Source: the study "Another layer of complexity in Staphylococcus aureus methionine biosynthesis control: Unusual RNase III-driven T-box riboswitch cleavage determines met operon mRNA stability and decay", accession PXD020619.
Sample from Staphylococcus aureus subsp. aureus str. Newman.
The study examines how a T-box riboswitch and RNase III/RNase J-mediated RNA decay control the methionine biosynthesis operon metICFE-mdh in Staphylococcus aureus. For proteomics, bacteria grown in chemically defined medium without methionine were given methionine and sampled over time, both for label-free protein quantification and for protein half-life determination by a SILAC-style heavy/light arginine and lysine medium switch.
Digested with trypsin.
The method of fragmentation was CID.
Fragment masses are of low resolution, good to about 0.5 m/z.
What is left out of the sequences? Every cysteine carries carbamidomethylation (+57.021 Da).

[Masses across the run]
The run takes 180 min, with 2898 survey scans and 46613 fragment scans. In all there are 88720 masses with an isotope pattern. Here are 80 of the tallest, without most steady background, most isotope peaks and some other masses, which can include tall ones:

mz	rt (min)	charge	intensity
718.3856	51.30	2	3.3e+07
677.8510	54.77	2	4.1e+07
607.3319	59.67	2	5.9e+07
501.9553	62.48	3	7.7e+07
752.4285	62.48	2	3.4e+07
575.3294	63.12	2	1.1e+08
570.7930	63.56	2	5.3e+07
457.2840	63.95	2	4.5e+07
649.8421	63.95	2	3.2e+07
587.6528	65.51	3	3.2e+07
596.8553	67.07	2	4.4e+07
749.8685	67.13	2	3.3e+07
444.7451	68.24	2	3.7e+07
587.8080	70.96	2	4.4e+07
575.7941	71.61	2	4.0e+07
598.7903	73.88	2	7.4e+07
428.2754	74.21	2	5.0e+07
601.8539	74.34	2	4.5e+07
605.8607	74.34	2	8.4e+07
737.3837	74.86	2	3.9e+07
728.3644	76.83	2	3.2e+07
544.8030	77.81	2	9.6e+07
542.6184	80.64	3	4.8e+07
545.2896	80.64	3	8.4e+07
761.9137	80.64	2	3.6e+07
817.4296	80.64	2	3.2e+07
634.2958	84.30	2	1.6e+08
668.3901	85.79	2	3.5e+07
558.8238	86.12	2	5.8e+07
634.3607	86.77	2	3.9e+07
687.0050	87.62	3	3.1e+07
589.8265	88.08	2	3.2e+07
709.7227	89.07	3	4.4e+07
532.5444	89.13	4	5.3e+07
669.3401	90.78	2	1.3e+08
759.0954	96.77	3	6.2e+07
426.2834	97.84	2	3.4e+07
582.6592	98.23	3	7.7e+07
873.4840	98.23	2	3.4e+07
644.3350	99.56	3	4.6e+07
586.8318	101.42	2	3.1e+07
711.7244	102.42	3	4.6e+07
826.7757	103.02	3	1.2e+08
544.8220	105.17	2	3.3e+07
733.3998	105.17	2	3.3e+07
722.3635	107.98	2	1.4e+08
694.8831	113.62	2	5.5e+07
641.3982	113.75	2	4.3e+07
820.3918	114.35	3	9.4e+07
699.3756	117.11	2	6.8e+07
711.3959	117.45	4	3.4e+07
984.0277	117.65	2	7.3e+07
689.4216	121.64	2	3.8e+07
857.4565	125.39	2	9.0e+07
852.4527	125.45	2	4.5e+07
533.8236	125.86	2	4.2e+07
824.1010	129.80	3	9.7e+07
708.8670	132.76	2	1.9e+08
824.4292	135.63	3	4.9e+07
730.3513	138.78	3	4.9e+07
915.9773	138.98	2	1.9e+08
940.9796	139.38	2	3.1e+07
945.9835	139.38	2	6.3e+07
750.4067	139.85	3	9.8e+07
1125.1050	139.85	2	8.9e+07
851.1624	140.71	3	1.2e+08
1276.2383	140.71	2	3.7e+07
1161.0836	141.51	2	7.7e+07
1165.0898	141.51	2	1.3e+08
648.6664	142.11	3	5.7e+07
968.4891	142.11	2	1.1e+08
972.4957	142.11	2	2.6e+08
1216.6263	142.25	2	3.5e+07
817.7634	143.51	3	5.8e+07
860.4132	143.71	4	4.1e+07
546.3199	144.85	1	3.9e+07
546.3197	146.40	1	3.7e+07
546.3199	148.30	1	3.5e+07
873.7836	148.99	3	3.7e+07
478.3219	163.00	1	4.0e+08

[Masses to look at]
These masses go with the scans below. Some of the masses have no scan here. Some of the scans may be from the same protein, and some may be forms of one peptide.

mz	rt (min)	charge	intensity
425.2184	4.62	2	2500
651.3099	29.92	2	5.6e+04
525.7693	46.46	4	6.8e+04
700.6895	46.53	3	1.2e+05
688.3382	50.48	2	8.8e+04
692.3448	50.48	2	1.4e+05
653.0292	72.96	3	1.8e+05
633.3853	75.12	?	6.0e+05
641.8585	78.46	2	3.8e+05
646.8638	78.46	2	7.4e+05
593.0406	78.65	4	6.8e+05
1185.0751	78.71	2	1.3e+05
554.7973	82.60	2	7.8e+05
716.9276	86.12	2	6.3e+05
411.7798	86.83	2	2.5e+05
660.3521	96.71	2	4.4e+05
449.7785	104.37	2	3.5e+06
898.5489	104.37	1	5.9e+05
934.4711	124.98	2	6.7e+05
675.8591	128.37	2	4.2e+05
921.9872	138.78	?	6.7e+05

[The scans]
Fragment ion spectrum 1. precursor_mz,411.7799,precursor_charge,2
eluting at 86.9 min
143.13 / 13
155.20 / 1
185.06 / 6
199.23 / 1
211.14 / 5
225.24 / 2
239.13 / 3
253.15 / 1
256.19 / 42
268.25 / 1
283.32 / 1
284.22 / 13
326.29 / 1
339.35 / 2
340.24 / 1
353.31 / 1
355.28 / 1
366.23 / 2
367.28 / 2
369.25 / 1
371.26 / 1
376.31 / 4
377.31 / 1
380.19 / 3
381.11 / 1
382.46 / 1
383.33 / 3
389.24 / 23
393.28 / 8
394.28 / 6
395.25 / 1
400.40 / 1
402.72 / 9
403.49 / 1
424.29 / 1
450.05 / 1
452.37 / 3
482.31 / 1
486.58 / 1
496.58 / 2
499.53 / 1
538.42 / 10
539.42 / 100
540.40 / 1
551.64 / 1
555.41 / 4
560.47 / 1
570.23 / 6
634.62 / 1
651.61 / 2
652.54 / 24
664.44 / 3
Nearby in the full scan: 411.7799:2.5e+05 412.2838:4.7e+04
Best candidate: AIVGTIIK[Label:13C(6)15N(2)] [0.99]
From: Phenol-soluble modulin alpha 4 peptide (psmA4, P0C822)
Peak annotations: 185.06 = b2, 256.19 = a3, 284.22 = b3, 376.31 = y7++, 402.72 = p-H2O++, 539.42 = y5, 540.40 = y5 isotope, 555.41 = b6

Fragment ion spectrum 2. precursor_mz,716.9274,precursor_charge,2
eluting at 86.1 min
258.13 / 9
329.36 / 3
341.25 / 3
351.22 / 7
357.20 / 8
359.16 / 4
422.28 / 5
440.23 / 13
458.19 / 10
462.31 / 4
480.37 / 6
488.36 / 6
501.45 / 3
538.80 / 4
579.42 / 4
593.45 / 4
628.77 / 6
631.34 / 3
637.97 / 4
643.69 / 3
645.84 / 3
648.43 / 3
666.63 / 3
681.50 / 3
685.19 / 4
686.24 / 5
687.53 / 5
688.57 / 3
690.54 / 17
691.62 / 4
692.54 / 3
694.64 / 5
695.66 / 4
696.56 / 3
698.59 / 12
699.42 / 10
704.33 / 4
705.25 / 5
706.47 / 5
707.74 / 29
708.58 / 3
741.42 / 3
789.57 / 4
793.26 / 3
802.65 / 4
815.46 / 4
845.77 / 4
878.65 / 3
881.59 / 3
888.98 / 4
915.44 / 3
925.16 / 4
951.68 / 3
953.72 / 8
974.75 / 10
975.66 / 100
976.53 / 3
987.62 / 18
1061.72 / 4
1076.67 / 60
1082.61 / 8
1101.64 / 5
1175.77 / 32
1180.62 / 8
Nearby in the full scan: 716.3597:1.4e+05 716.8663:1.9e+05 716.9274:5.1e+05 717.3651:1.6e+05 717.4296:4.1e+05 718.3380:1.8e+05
Best candidate: TGVVTPTAILEPVK[Label:13C(6)15N(2)] [0.99]
From: DNA ligase (ligA, A6QID2)
Peak annotations: 258.13 = b3, 351.22 = y3, 357.20 = b4, 440.23 = b5-H2O, 458.19 = b5, 462.31 = y4-H2O, 480.37 = y4, 488.36 = y9++, 538.80 = y10++, 593.45 = y5, 706.47 = y6, 707.74 = p-H2O++, 878.65 = y8, 953.72 = b10, 975.66 = y9, 976.53 = y9 isotope, 1076.67 = y10, 1082.61 = b11, 1175.77 = y11

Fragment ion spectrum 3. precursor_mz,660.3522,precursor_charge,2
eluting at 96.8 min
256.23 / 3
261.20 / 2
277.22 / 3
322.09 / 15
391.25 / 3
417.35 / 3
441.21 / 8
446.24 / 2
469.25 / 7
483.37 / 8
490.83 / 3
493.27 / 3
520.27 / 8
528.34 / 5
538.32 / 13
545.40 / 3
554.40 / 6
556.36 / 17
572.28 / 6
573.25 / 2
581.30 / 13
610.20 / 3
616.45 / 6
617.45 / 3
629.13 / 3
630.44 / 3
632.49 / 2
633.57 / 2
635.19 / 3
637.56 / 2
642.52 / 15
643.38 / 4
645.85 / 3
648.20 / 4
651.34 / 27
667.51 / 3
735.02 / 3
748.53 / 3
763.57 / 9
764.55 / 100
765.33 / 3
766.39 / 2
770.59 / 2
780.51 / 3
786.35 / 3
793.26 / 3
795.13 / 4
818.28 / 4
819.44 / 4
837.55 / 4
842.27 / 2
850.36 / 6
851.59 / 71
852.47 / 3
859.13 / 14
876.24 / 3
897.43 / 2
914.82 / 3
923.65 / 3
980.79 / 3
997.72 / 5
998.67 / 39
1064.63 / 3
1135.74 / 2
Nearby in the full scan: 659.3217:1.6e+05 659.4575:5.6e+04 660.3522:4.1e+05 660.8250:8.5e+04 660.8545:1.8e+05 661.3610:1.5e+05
Best candidate: TGYFSPLANLAR[Label:13C(6)15N(4)] [0.99]
From: MazG nucleotide pyrophosphohydrolase (NWMN_1370, A0A0H3KGI2)
Peak annotations: 256.23 = y2, 322.09 = b3, 441.21 = a4, 469.25 = b4, 483.37 = y4, 528.34 = a5, 538.32 = b5-H2O, 554.40 = y5, 556.36 = b5, 581.30 = y10++, 651.34 = p-H2O++, 667.51 = y6, 748.53 = b7-H2O, 764.55 = y7, 819.44 = b8-H2O, 837.55 = b8, 851.59 = y8, 852.47 = y8 isotope, 998.67 = y9, 1064.63 = b10, 1135.74 = b11

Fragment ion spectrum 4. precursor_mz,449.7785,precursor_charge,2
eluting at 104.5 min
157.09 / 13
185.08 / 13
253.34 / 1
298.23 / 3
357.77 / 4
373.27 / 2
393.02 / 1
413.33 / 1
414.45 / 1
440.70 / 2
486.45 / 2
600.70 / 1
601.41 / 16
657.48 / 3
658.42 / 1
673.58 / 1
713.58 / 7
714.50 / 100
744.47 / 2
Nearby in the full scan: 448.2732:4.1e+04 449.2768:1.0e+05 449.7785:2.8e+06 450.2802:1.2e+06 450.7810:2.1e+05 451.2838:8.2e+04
Best candidate: AIIDIFAK[Label:13C(6)15N(2)] [0.99]
From: Phenol-soluble modulin alpha 4 peptide (psmA4, P0C822)
Peak annotations: 157.09 = a2, 185.08 = b2, 298.23 = b3, 357.77 = y6++, 373.27 = y3, 413.33 = b4, 601.41 = y5, 714.50 = y6, 744.47 = b7

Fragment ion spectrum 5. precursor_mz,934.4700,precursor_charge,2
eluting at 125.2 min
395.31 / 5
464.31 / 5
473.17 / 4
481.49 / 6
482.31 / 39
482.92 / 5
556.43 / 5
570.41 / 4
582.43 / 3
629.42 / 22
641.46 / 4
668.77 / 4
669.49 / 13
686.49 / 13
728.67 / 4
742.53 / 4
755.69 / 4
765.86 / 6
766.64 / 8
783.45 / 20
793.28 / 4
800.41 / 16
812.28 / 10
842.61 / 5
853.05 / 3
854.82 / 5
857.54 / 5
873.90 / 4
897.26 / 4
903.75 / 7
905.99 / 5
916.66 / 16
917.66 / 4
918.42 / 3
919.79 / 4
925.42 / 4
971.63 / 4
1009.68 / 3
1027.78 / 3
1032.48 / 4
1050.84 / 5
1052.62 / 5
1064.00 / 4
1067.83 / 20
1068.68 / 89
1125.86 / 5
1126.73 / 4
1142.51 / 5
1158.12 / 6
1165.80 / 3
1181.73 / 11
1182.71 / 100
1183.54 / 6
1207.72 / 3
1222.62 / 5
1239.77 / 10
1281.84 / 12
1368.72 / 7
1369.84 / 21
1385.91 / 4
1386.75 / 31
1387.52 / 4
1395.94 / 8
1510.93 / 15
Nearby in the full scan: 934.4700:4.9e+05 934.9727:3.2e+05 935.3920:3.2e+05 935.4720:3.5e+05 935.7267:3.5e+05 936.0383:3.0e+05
Best candidate: MILDNVNPNDLFPTEK[Label:13C(6)15N(2)] [0.99]
From: YokE-like PH domain-containing protein (NWMN_2196, A0A0H3KIA8)
Peak annotations: 464.31 = y4-H2O, 482.31 = y4, 570.41 = b5-NH3, 629.42 = y5, 641.46 = y11++, 669.49 = b6-NH3, 686.49 = b6, 742.53 = y6, 783.45 = b7-NH3, 800.41 = b7, 857.54 = y7, 971.63 = y8, 1068.68 = y9, 1182.71 = y10, 1183.54 = y10 isotope, 1222.62 = b11-NH3, 1239.77 = b11, 1281.84 = y11, 1368.72 = b12-H2O, 1369.84 = b12-NH3, 1386.75 = b12, 1395.94 = y12, 1510.93 = y13

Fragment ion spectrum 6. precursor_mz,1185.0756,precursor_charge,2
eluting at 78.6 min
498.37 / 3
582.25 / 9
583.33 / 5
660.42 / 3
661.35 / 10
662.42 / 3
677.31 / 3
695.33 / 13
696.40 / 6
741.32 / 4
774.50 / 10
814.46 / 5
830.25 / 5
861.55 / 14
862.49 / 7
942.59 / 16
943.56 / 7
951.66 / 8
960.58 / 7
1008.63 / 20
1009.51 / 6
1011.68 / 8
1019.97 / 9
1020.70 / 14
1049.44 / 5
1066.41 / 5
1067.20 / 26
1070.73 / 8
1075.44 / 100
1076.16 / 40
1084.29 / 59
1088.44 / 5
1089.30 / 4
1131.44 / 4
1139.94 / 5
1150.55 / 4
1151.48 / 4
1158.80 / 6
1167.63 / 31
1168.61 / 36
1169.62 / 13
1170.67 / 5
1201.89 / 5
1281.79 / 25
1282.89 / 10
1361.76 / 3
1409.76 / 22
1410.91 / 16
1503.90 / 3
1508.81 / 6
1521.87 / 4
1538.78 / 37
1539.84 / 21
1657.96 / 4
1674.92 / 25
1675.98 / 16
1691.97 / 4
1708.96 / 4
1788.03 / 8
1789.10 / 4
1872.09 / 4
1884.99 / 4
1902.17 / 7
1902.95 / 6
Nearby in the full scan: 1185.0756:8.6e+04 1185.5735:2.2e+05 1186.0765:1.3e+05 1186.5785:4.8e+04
Best candidate: SDQHNLK[Label:13C(6)15N(2)]EQLCFSLYNAQR[Label:13C(6)15N(4)] [0.99]
From: HTH-type transcriptional regulator MgrA (mgrA, P0C1S0)
Peak annotations: 498.37 = y4, 582.25 = b5, 661.35 = y5, 662.42 = y5 isotope, 677.31 = b6-H2O, 695.33 = b6, 696.40 = b6 isotope, 774.50 = y6, 814.46 = b7-NH3, 861.55 = y7, 862.49 = y7 isotope, 942.59 = b8-H2O or y15-H2O++, 951.66 = y15++, 960.58 = b8, 1008.63 = y8, 1009.51 = y8 isotope, 1019.97 = y16++ or b17-H2O++, 1084.29 = y17++, 1088.44 = b9, 1089.30 = b9 isotope, 1150.55 = y9-H2O, 1151.48 = y9-H2O isotope, 1168.61 = y9, 1169.62 = y9 isotope, 1281.79 = y10, 1282.89 = y10 isotope, 1361.76 = b11, 1409.76 = y11, 1410.91 = y11 isotope, 1508.81 = b12, 1521.87 = y12-NH3, 1538.78 = y12, 1539.84 = y12 isotope, 1657.96 = y13-NH3, 1674.92 = y13, 1675.98 = y13 isotope, 1691.97 = b14-NH3, 1708.96 = b14, 1788.03 = y14, 1789.10 = y14 isotope, 1872.09 = b15, 1884.99 = y15-NH3, 1902.17 = y15

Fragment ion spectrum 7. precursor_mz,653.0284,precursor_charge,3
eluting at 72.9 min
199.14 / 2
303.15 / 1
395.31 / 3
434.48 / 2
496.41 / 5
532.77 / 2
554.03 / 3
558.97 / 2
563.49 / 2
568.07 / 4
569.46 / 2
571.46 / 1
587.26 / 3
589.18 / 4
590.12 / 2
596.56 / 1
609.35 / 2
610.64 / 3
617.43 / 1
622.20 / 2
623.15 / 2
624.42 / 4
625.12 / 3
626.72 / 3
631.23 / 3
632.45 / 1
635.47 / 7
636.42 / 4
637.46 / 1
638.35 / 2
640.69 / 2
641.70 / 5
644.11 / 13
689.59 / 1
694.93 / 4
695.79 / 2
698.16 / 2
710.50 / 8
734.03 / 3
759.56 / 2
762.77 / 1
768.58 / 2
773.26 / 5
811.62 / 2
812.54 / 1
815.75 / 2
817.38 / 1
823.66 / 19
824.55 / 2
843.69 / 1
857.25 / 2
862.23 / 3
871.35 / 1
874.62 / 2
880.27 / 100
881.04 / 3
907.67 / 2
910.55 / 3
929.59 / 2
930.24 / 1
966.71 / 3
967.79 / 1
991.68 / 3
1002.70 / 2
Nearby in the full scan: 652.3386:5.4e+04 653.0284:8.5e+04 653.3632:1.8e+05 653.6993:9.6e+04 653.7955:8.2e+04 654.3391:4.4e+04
Best candidate: VVITRPANDPALFESTVK [0.99]
From: Uncharacterized protein (NWMN_2002, A0A0H3K9L8)
Peak annotations: 395.31 = b4-H2O, 496.41 = y9++, 554.03 = y10++, 568.07 = b11++, 569.46 = b5, 624.42 = b12++, 694.93 = y13++, 698.16 = b13++, 710.50 = y6, 773.26 = y14++, 823.66 = y7 or y15++, 880.27 = y16++, 929.59 = y17++, 966.71 = b9, 967.79 = b9 isotope, 991.68 = y9

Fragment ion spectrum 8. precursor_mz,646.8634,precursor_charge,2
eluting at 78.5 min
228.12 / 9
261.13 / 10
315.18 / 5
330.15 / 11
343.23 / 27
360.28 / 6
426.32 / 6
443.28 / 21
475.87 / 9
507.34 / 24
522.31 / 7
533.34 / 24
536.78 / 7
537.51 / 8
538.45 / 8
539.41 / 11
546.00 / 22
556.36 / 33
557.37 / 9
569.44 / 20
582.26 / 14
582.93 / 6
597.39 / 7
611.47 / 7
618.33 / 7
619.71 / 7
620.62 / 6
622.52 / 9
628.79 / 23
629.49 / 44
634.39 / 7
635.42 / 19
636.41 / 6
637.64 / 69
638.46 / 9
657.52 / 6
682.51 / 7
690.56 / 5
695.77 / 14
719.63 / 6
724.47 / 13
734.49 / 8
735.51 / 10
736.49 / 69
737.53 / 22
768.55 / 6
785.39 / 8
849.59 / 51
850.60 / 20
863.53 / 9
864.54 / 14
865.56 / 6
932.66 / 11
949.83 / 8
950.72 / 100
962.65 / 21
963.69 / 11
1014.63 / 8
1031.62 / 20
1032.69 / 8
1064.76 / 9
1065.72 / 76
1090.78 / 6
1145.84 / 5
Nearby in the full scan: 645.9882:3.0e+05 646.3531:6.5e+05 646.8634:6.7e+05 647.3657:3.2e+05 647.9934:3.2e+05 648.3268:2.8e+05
Best candidate: VQDPGNLGTLIR[Label:13C(6)15N(4)] [0.65]
From: SpoU rRNA Methylase family protein (NWMN_1048, A0A0H3KFV4), if the peptide is right
Peak annotations: 228.12 = b2, 315.18 = a3, 343.23 = b3, 475.87 = y9++, 533.34 = y10++, 569.44 = y5, 597.39 = y11++, 611.47 = b6, 637.64 = p-H2O++, 682.51 = y6, 724.47 = b7, 864.54 = b9-H2O, 932.66 = y9-H2O, 950.72 = y9, 1065.72 = y10, 1090.78 = b11-H2O

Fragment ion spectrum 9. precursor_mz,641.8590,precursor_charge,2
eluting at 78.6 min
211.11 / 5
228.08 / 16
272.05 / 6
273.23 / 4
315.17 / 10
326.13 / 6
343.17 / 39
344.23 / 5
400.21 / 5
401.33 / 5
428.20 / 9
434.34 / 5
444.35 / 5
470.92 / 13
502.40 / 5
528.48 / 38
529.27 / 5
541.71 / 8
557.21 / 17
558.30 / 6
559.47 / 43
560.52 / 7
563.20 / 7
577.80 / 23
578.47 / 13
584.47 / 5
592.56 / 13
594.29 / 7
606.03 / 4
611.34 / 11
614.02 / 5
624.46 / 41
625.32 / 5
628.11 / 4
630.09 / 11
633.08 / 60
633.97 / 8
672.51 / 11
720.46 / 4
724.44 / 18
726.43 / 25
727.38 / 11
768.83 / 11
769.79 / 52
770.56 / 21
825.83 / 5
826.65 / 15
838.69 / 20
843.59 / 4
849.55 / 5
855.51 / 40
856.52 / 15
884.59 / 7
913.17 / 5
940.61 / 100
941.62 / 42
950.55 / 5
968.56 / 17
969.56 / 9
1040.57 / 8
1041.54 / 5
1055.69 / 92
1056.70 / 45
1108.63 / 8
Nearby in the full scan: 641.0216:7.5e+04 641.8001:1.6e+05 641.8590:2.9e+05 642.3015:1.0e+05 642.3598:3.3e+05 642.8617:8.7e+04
Best candidate: VQDPGNLGTLIR [0.99]
From: SpoU rRNA Methylase family protein (NWMN_1048, A0A0H3KFV4)
Peak annotations: 211.11 = b2-NH3, 228.08 = b2, 315.17 = a3, 326.13 = b3-NH3, 343.17 = b3, 401.33 = y3, 470.92 = y9++, 502.40 = y4, 528.48 = y10++, 559.47 = y5, 560.52 = y5 isotope, 592.56 = y11++, 594.29 = b6-NH3, 611.34 = b6, 633.08 = p-H2O++, 672.51 = y6, 724.44 = b7, 843.59 = y8, 940.61 = y9, 941.62 = y9 isotope, 1055.69 = y10, 1056.70 = y10 isotope, 1108.63 = b11

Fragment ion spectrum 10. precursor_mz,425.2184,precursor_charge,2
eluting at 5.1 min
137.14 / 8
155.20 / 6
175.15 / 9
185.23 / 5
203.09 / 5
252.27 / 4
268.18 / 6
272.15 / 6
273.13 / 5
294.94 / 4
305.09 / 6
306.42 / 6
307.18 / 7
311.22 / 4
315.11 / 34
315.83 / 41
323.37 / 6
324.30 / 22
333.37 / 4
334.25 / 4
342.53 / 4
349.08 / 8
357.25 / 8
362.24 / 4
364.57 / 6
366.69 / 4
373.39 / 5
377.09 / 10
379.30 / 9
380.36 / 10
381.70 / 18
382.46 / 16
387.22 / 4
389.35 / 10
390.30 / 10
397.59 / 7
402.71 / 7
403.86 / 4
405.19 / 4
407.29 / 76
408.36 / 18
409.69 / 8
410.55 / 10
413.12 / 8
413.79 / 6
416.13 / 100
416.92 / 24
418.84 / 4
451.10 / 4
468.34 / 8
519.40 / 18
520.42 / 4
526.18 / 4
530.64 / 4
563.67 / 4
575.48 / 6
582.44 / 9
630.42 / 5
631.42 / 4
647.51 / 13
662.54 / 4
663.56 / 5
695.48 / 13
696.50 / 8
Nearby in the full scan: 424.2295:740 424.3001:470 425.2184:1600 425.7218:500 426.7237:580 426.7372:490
Compared with scan 6, the neutral mass is about 1519.71 Da lighter. Shared peaks include scan 6's b5 and b6. Shifted by that mass, divided by the ion's charge: scan 6's y13 to 155.20 (y1 here), y17++ to 324.30 (y5++ here).
Best candidate: SDQHNLK[Label:13C(6)15N(2)] [0.99]
From: HTH-type transcriptional regulator MgrA (mgrA, P0C1S0)
Peak annotations: 155.20 = y1, 175.15 = a2, 185.23 = b2-H2O, 324.30 = y5++, 416.13 = p-H2O++, 468.34 = b4, 519.40 = y4, 520.42 = y4 isotope, 582.44 = b5, 647.51 = y5, 695.48 = b6, 696.50 = b6 isotope

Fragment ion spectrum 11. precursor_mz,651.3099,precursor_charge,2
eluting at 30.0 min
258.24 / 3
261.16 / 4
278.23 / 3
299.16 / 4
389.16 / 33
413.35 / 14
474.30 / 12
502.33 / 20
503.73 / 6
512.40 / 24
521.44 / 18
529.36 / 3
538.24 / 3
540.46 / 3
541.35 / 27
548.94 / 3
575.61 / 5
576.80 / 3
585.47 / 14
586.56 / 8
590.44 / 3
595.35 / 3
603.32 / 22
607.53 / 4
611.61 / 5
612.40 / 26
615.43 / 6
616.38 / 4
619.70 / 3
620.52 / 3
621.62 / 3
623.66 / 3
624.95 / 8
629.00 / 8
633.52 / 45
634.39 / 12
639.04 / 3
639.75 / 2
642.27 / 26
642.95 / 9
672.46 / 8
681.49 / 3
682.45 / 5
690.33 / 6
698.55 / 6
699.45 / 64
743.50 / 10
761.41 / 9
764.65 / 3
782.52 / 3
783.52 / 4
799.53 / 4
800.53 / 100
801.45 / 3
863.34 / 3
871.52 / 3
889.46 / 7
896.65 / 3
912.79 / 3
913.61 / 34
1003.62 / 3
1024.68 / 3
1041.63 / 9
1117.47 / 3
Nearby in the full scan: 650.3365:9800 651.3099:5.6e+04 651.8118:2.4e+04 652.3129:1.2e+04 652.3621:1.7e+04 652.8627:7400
Best candidate: MEQITSAQNNR[Label:13C(6)15N(4)] [0.99]
From: SpoU rRNA Methylase family protein (NWMN_1048, A0A0H3KFV4)
Peak annotations: 261.16 = b2, 299.16 = y2, 389.16 = b3, 413.35 = y3, 474.30 = a4, 502.33 = b4, 512.40 = y9-H2O++, 521.44 = y9++, 541.35 = y4, 595.35 = y5-NH3, 603.32 = b5, 612.40 = y5, 642.27 = p-H2O++, 672.46 = b6-H2O, 681.49 = y6-H2O, 682.45 = y6-NH3, 690.33 = b6, 699.45 = y6, 743.50 = b7-H2O, 761.41 = b7, 782.52 = y7-H2O, 783.52 = y7-NH3, 800.53 = y7, 801.45 = y7 isotope, 871.52 = b8-H2O, 889.46 = b8, 913.61 = y8, 1003.62 = b9, 1024.68 = y9-NH3, 1041.63 = y9, 1117.47 = b10

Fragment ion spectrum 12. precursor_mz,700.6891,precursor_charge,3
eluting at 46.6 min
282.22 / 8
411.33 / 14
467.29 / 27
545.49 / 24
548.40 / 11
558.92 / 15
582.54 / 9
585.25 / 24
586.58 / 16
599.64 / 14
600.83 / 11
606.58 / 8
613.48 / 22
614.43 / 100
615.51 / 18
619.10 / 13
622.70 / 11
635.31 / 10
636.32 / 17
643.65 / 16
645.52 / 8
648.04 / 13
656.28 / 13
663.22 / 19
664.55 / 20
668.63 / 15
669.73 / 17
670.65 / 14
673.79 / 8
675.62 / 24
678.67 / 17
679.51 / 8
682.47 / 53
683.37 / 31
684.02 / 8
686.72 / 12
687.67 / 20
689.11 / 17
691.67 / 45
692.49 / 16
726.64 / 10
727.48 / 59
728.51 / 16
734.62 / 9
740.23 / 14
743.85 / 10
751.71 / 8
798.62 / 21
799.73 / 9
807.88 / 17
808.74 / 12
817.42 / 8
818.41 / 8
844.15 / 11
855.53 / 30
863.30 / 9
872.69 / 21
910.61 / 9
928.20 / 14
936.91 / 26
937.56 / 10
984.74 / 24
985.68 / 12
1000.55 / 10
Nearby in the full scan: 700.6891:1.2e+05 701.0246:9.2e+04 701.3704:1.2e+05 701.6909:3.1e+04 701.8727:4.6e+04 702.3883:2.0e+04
Best candidate: LNEEK[Label:13C(6)15N(2)]EK[Label:13C(6)15N(2)]NDEQLFANPR[Label:13C(6)15N(4)] [0.99]
From: DNA ligase (ligA, A6QID2)
Peak annotations: 282.22 = y2, 467.29 = y4, 558.92 = b9++, 614.43 = y5, 615.51 = y5 isotope, 675.62 = y11++, 687.67 = b11++, 727.48 = y6, 728.51 = y6 isotope, 740.23 = y12++, 743.85 = b12++, 817.42 = b13++, 855.53 = y7, 872.69 = y14++

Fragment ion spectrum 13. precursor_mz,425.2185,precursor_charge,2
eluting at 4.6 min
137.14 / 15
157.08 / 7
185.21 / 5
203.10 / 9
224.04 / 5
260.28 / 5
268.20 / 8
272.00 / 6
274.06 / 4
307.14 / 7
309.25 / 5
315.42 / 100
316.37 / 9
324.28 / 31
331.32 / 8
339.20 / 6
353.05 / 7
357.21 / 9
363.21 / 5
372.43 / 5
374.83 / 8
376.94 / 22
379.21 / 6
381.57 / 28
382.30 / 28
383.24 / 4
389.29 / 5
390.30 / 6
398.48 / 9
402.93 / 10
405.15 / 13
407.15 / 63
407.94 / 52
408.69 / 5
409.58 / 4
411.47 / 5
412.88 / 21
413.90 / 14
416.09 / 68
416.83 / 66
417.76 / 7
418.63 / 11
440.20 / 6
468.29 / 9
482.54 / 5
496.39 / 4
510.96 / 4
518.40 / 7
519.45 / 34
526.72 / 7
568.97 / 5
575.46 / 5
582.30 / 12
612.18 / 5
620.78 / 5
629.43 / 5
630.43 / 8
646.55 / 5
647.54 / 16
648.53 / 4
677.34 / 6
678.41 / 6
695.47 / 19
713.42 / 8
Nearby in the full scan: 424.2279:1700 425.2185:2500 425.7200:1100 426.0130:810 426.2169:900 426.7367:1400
Same precursor as scan 10 and at about the same time. Recurring here: that scan's b4, b5, b6, y4, y5 and y5++.
Best candidate: SDQHNLK[Label:13C(6)15N(2)] [0.99]
From: HTH-type transcriptional regulator MgrA (mgrA, P0C1S0)
Peak annotations: 137.14 = y1-H2O, 185.21 = b2-H2O, 203.10 = b2, 260.28 = y4++, 268.20 = y2, 324.28 = y5++, 331.32 = b3, 382.30 = y3, 383.24 = y3 isotope, 416.09 = p-H2O++, 468.29 = b4, 519.45 = y4, 582.30 = b5, 629.43 = y5-H2O, 630.43 = y5-NH3, 647.54 = y5, 648.53 = y5 isotope, 677.34 = b6-H2O, 695.47 = b6

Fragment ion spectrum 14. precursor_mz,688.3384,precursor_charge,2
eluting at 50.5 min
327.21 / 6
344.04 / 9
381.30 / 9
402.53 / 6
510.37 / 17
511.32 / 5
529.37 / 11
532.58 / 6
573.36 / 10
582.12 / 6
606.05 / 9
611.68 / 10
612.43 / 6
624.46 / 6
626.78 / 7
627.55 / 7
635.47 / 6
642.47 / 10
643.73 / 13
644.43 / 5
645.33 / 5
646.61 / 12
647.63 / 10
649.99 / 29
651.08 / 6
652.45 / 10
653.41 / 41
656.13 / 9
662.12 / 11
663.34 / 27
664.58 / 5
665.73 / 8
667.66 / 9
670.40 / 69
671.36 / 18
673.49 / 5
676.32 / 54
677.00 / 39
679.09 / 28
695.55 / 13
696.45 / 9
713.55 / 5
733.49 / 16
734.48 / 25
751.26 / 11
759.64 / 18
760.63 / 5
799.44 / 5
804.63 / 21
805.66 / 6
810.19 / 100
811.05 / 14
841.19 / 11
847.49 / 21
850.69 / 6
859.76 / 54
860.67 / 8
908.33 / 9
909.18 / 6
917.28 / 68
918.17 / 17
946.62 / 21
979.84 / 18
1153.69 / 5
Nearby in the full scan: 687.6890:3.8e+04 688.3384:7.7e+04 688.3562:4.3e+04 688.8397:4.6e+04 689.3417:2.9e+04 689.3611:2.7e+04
Best candidate: NTDVVIAGEDAGSK [0.90]
From: DNA ligase (ligA, A6QID2)
Peak annotations: 529.37 = b5, 624.46 = b6-H2O, 642.47 = b6, 663.34 = y7, 695.55 = b7-H2O, 713.55 = b7, 734.48 = y8, 847.49 = y9, 946.62 = y10

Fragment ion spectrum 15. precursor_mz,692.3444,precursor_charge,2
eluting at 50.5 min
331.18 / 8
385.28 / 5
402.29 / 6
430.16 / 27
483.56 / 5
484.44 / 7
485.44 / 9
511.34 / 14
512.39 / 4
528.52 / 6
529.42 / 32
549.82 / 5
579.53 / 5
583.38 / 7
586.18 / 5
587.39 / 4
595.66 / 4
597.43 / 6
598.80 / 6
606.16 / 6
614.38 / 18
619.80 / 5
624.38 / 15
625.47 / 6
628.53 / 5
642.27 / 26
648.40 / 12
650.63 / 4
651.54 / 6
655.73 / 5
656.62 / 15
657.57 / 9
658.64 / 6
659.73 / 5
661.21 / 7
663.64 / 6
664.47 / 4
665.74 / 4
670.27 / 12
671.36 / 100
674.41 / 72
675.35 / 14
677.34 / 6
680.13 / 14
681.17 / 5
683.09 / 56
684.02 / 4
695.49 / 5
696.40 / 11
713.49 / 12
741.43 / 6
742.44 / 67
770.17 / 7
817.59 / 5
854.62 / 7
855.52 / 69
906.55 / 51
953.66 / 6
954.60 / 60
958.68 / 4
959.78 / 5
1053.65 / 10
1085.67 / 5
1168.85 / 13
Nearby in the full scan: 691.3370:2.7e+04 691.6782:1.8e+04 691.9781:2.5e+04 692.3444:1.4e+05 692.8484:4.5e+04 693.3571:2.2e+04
Relative to scan 14, this peptide measures about 8.01 Da heavier. Shared peaks include scan 14's b5, b6 and b7. Shifted by that mass: that scan's y7 to 671.36, y8 to 742.44, y9 to 855.52, y10 to 954.60.
Best candidate: NTDVVIAGEDAGSK[Label:13C(6)15N(2)] [0.99]
From: DNA ligase (ligA, A6QID2)
Peak annotations: 331.18 = b3, 402.29 = a4, 430.16 = b4, 485.44 = y5, 511.34 = b5-H2O, 529.42 = b5, 597.43 = y6-NH3, 614.38 = y6, 624.38 = b6-H2O, 642.27 = b6, 671.36 = y7, 683.09 = p-H2O++, 695.49 = b7-H2O, 696.40 = b7-NH3, 713.49 = b7, 742.44 = y8, 855.52 = y9, 954.60 = y10, 1053.65 = y11, 1085.67 = b11, 1168.85 = y12

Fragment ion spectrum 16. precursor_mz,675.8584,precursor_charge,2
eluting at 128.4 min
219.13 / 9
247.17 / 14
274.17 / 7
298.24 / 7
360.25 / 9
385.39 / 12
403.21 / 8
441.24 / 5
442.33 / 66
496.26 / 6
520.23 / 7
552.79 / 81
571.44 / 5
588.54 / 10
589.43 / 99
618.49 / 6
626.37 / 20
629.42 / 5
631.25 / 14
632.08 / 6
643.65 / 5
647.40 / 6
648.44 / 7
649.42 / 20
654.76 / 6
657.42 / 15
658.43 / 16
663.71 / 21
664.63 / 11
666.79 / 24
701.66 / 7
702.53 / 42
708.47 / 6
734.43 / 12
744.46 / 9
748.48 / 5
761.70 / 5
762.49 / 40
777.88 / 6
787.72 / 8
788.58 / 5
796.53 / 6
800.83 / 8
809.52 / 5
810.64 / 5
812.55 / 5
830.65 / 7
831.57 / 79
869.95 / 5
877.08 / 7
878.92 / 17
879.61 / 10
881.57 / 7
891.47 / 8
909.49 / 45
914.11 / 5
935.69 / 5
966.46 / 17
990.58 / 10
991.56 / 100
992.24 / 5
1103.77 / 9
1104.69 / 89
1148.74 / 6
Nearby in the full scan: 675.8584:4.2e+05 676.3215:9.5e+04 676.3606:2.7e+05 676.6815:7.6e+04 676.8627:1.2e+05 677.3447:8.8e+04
Best candidate: VFLCEIFGSIR[Label:13C(6)15N(4)] [0.99]
From: UDP-N-acetylmuramate--L-alanine ligase (murC, A6QHS3)
Peak annotations: 219.13 = a2, 247.17 = b2, 298.24 = y2, 360.25 = b3, 385.39 = y3, 442.33 = y4, 520.23 = b4, 552.79 = y9++, 571.44 = y5-H2O, 589.43 = y5, 626.37 = y10++, 649.42 = b5, 666.79 = p-H2O++, 702.53 = y6, 744.46 = b6-H2O, 762.49 = b6, 831.57 = y7, 881.57 = a7, 891.47 = b7-H2O, 909.49 = b7, 966.46 = b8, 991.56 = y8, 1104.69 = y9, 1148.74 = b10-H2O

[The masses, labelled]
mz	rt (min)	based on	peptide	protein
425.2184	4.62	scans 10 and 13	SDQHNLK[Label:13C(6)15N(2)]	mgrA
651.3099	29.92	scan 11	MEQITSAQNNR[Label:13C(6)15N(4)]	SpoU rRNA Methylase family protein (A0A0H3KFV4)
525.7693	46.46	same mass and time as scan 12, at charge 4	LNEEK[Label:13C(6)15N(2)]EK[Label:13C(6)15N(2)]NDEQLFANPR[Label:13C(6)15N(4)]	ligA
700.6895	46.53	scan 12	LNEEK[Label:13C(6)15N(2)]EK[Label:13C(6)15N(2)]NDEQLFANPR[Label:13C(6)15N(4)]	ligA
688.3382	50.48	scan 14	NTDVVIAGEDAGSK	ligA
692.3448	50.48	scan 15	NTDVVIAGEDAGSK[Label:13C(6)15N(2)]	ligA
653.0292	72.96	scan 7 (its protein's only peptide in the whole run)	VVITRPANDPALFESTVK	Uncharacterized protein (A0A0H3K9L8) (rests on one peptide)
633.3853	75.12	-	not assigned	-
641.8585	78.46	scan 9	VQDPGNLGTLIR	SpoU rRNA Methylase family protein (A0A0H3KFV4)
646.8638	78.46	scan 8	VQDPGNLGTLIR[Label:13C(6)15N(4)] (uncertain)	SpoU rRNA Methylase family protein (A0A0H3KFV4), if the peptide is right
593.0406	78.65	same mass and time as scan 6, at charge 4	SDQHNLK[Label:13C(6)15N(2)]EQLCFSLYNAQR[Label:13C(6)15N(4)]	mgrA
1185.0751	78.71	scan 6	SDQHNLK[Label:13C(6)15N(2)]EQLCFSLYNAQR[Label:13C(6)15N(4)]	mgrA
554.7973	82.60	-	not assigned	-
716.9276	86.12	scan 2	TGVVTPTAILEPVK[Label:13C(6)15N(2)]	ligA
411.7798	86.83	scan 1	AIVGTIIK[Label:13C(6)15N(2)]	psmA4
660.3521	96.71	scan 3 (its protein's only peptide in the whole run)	TGYFSPLANLAR[Label:13C(6)15N(4)]	MazG nucleotide pyrophosphohydrolase (A0A0H3KGI2) (rests on one peptide)
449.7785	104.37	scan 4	AIIDIFAK[Label:13C(6)15N(2)]	psmA4
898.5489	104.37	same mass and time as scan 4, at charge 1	AIIDIFAK[Label:13C(6)15N(2)]	psmA4
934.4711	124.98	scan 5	MILDNVNPNDLFPTEK[Label:13C(6)15N(2)]	YokE-like PH domain-containing protein (A0A0H3KIA8)
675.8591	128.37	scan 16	VFLCEIFGSIR[Label:13C(6)15N(4)]	murC
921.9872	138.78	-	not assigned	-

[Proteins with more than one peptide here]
- Scans 1 and 4: 2 peptides of Phenol-soluble modulin alpha 4 peptide (psmA4, P0C822). These scans cover residues 2-9 and 13-20 of its 20 residues.
- Scans 2, 12, 14 and 15: 3 peptides of DNA ligase (ligA, A6QID2). These scans cover residues 178-194, 327-340 and 628-641 of its 667 residues.
- Scans 6, 10 and 13: 2 peptides of HTH-type transcriptional regulator MgrA (mgrA, P0C1S0). These scans cover residues 2-20 of its 147 residues.
- Scans 9 and 11: 2 peptides of SpoU rRNA Methylase family protein (NWMN_1048, A0A0H3KFV4). These scans cover residues 1-11 and 113-124 of its 246 residues. Scan 8 may belong here too.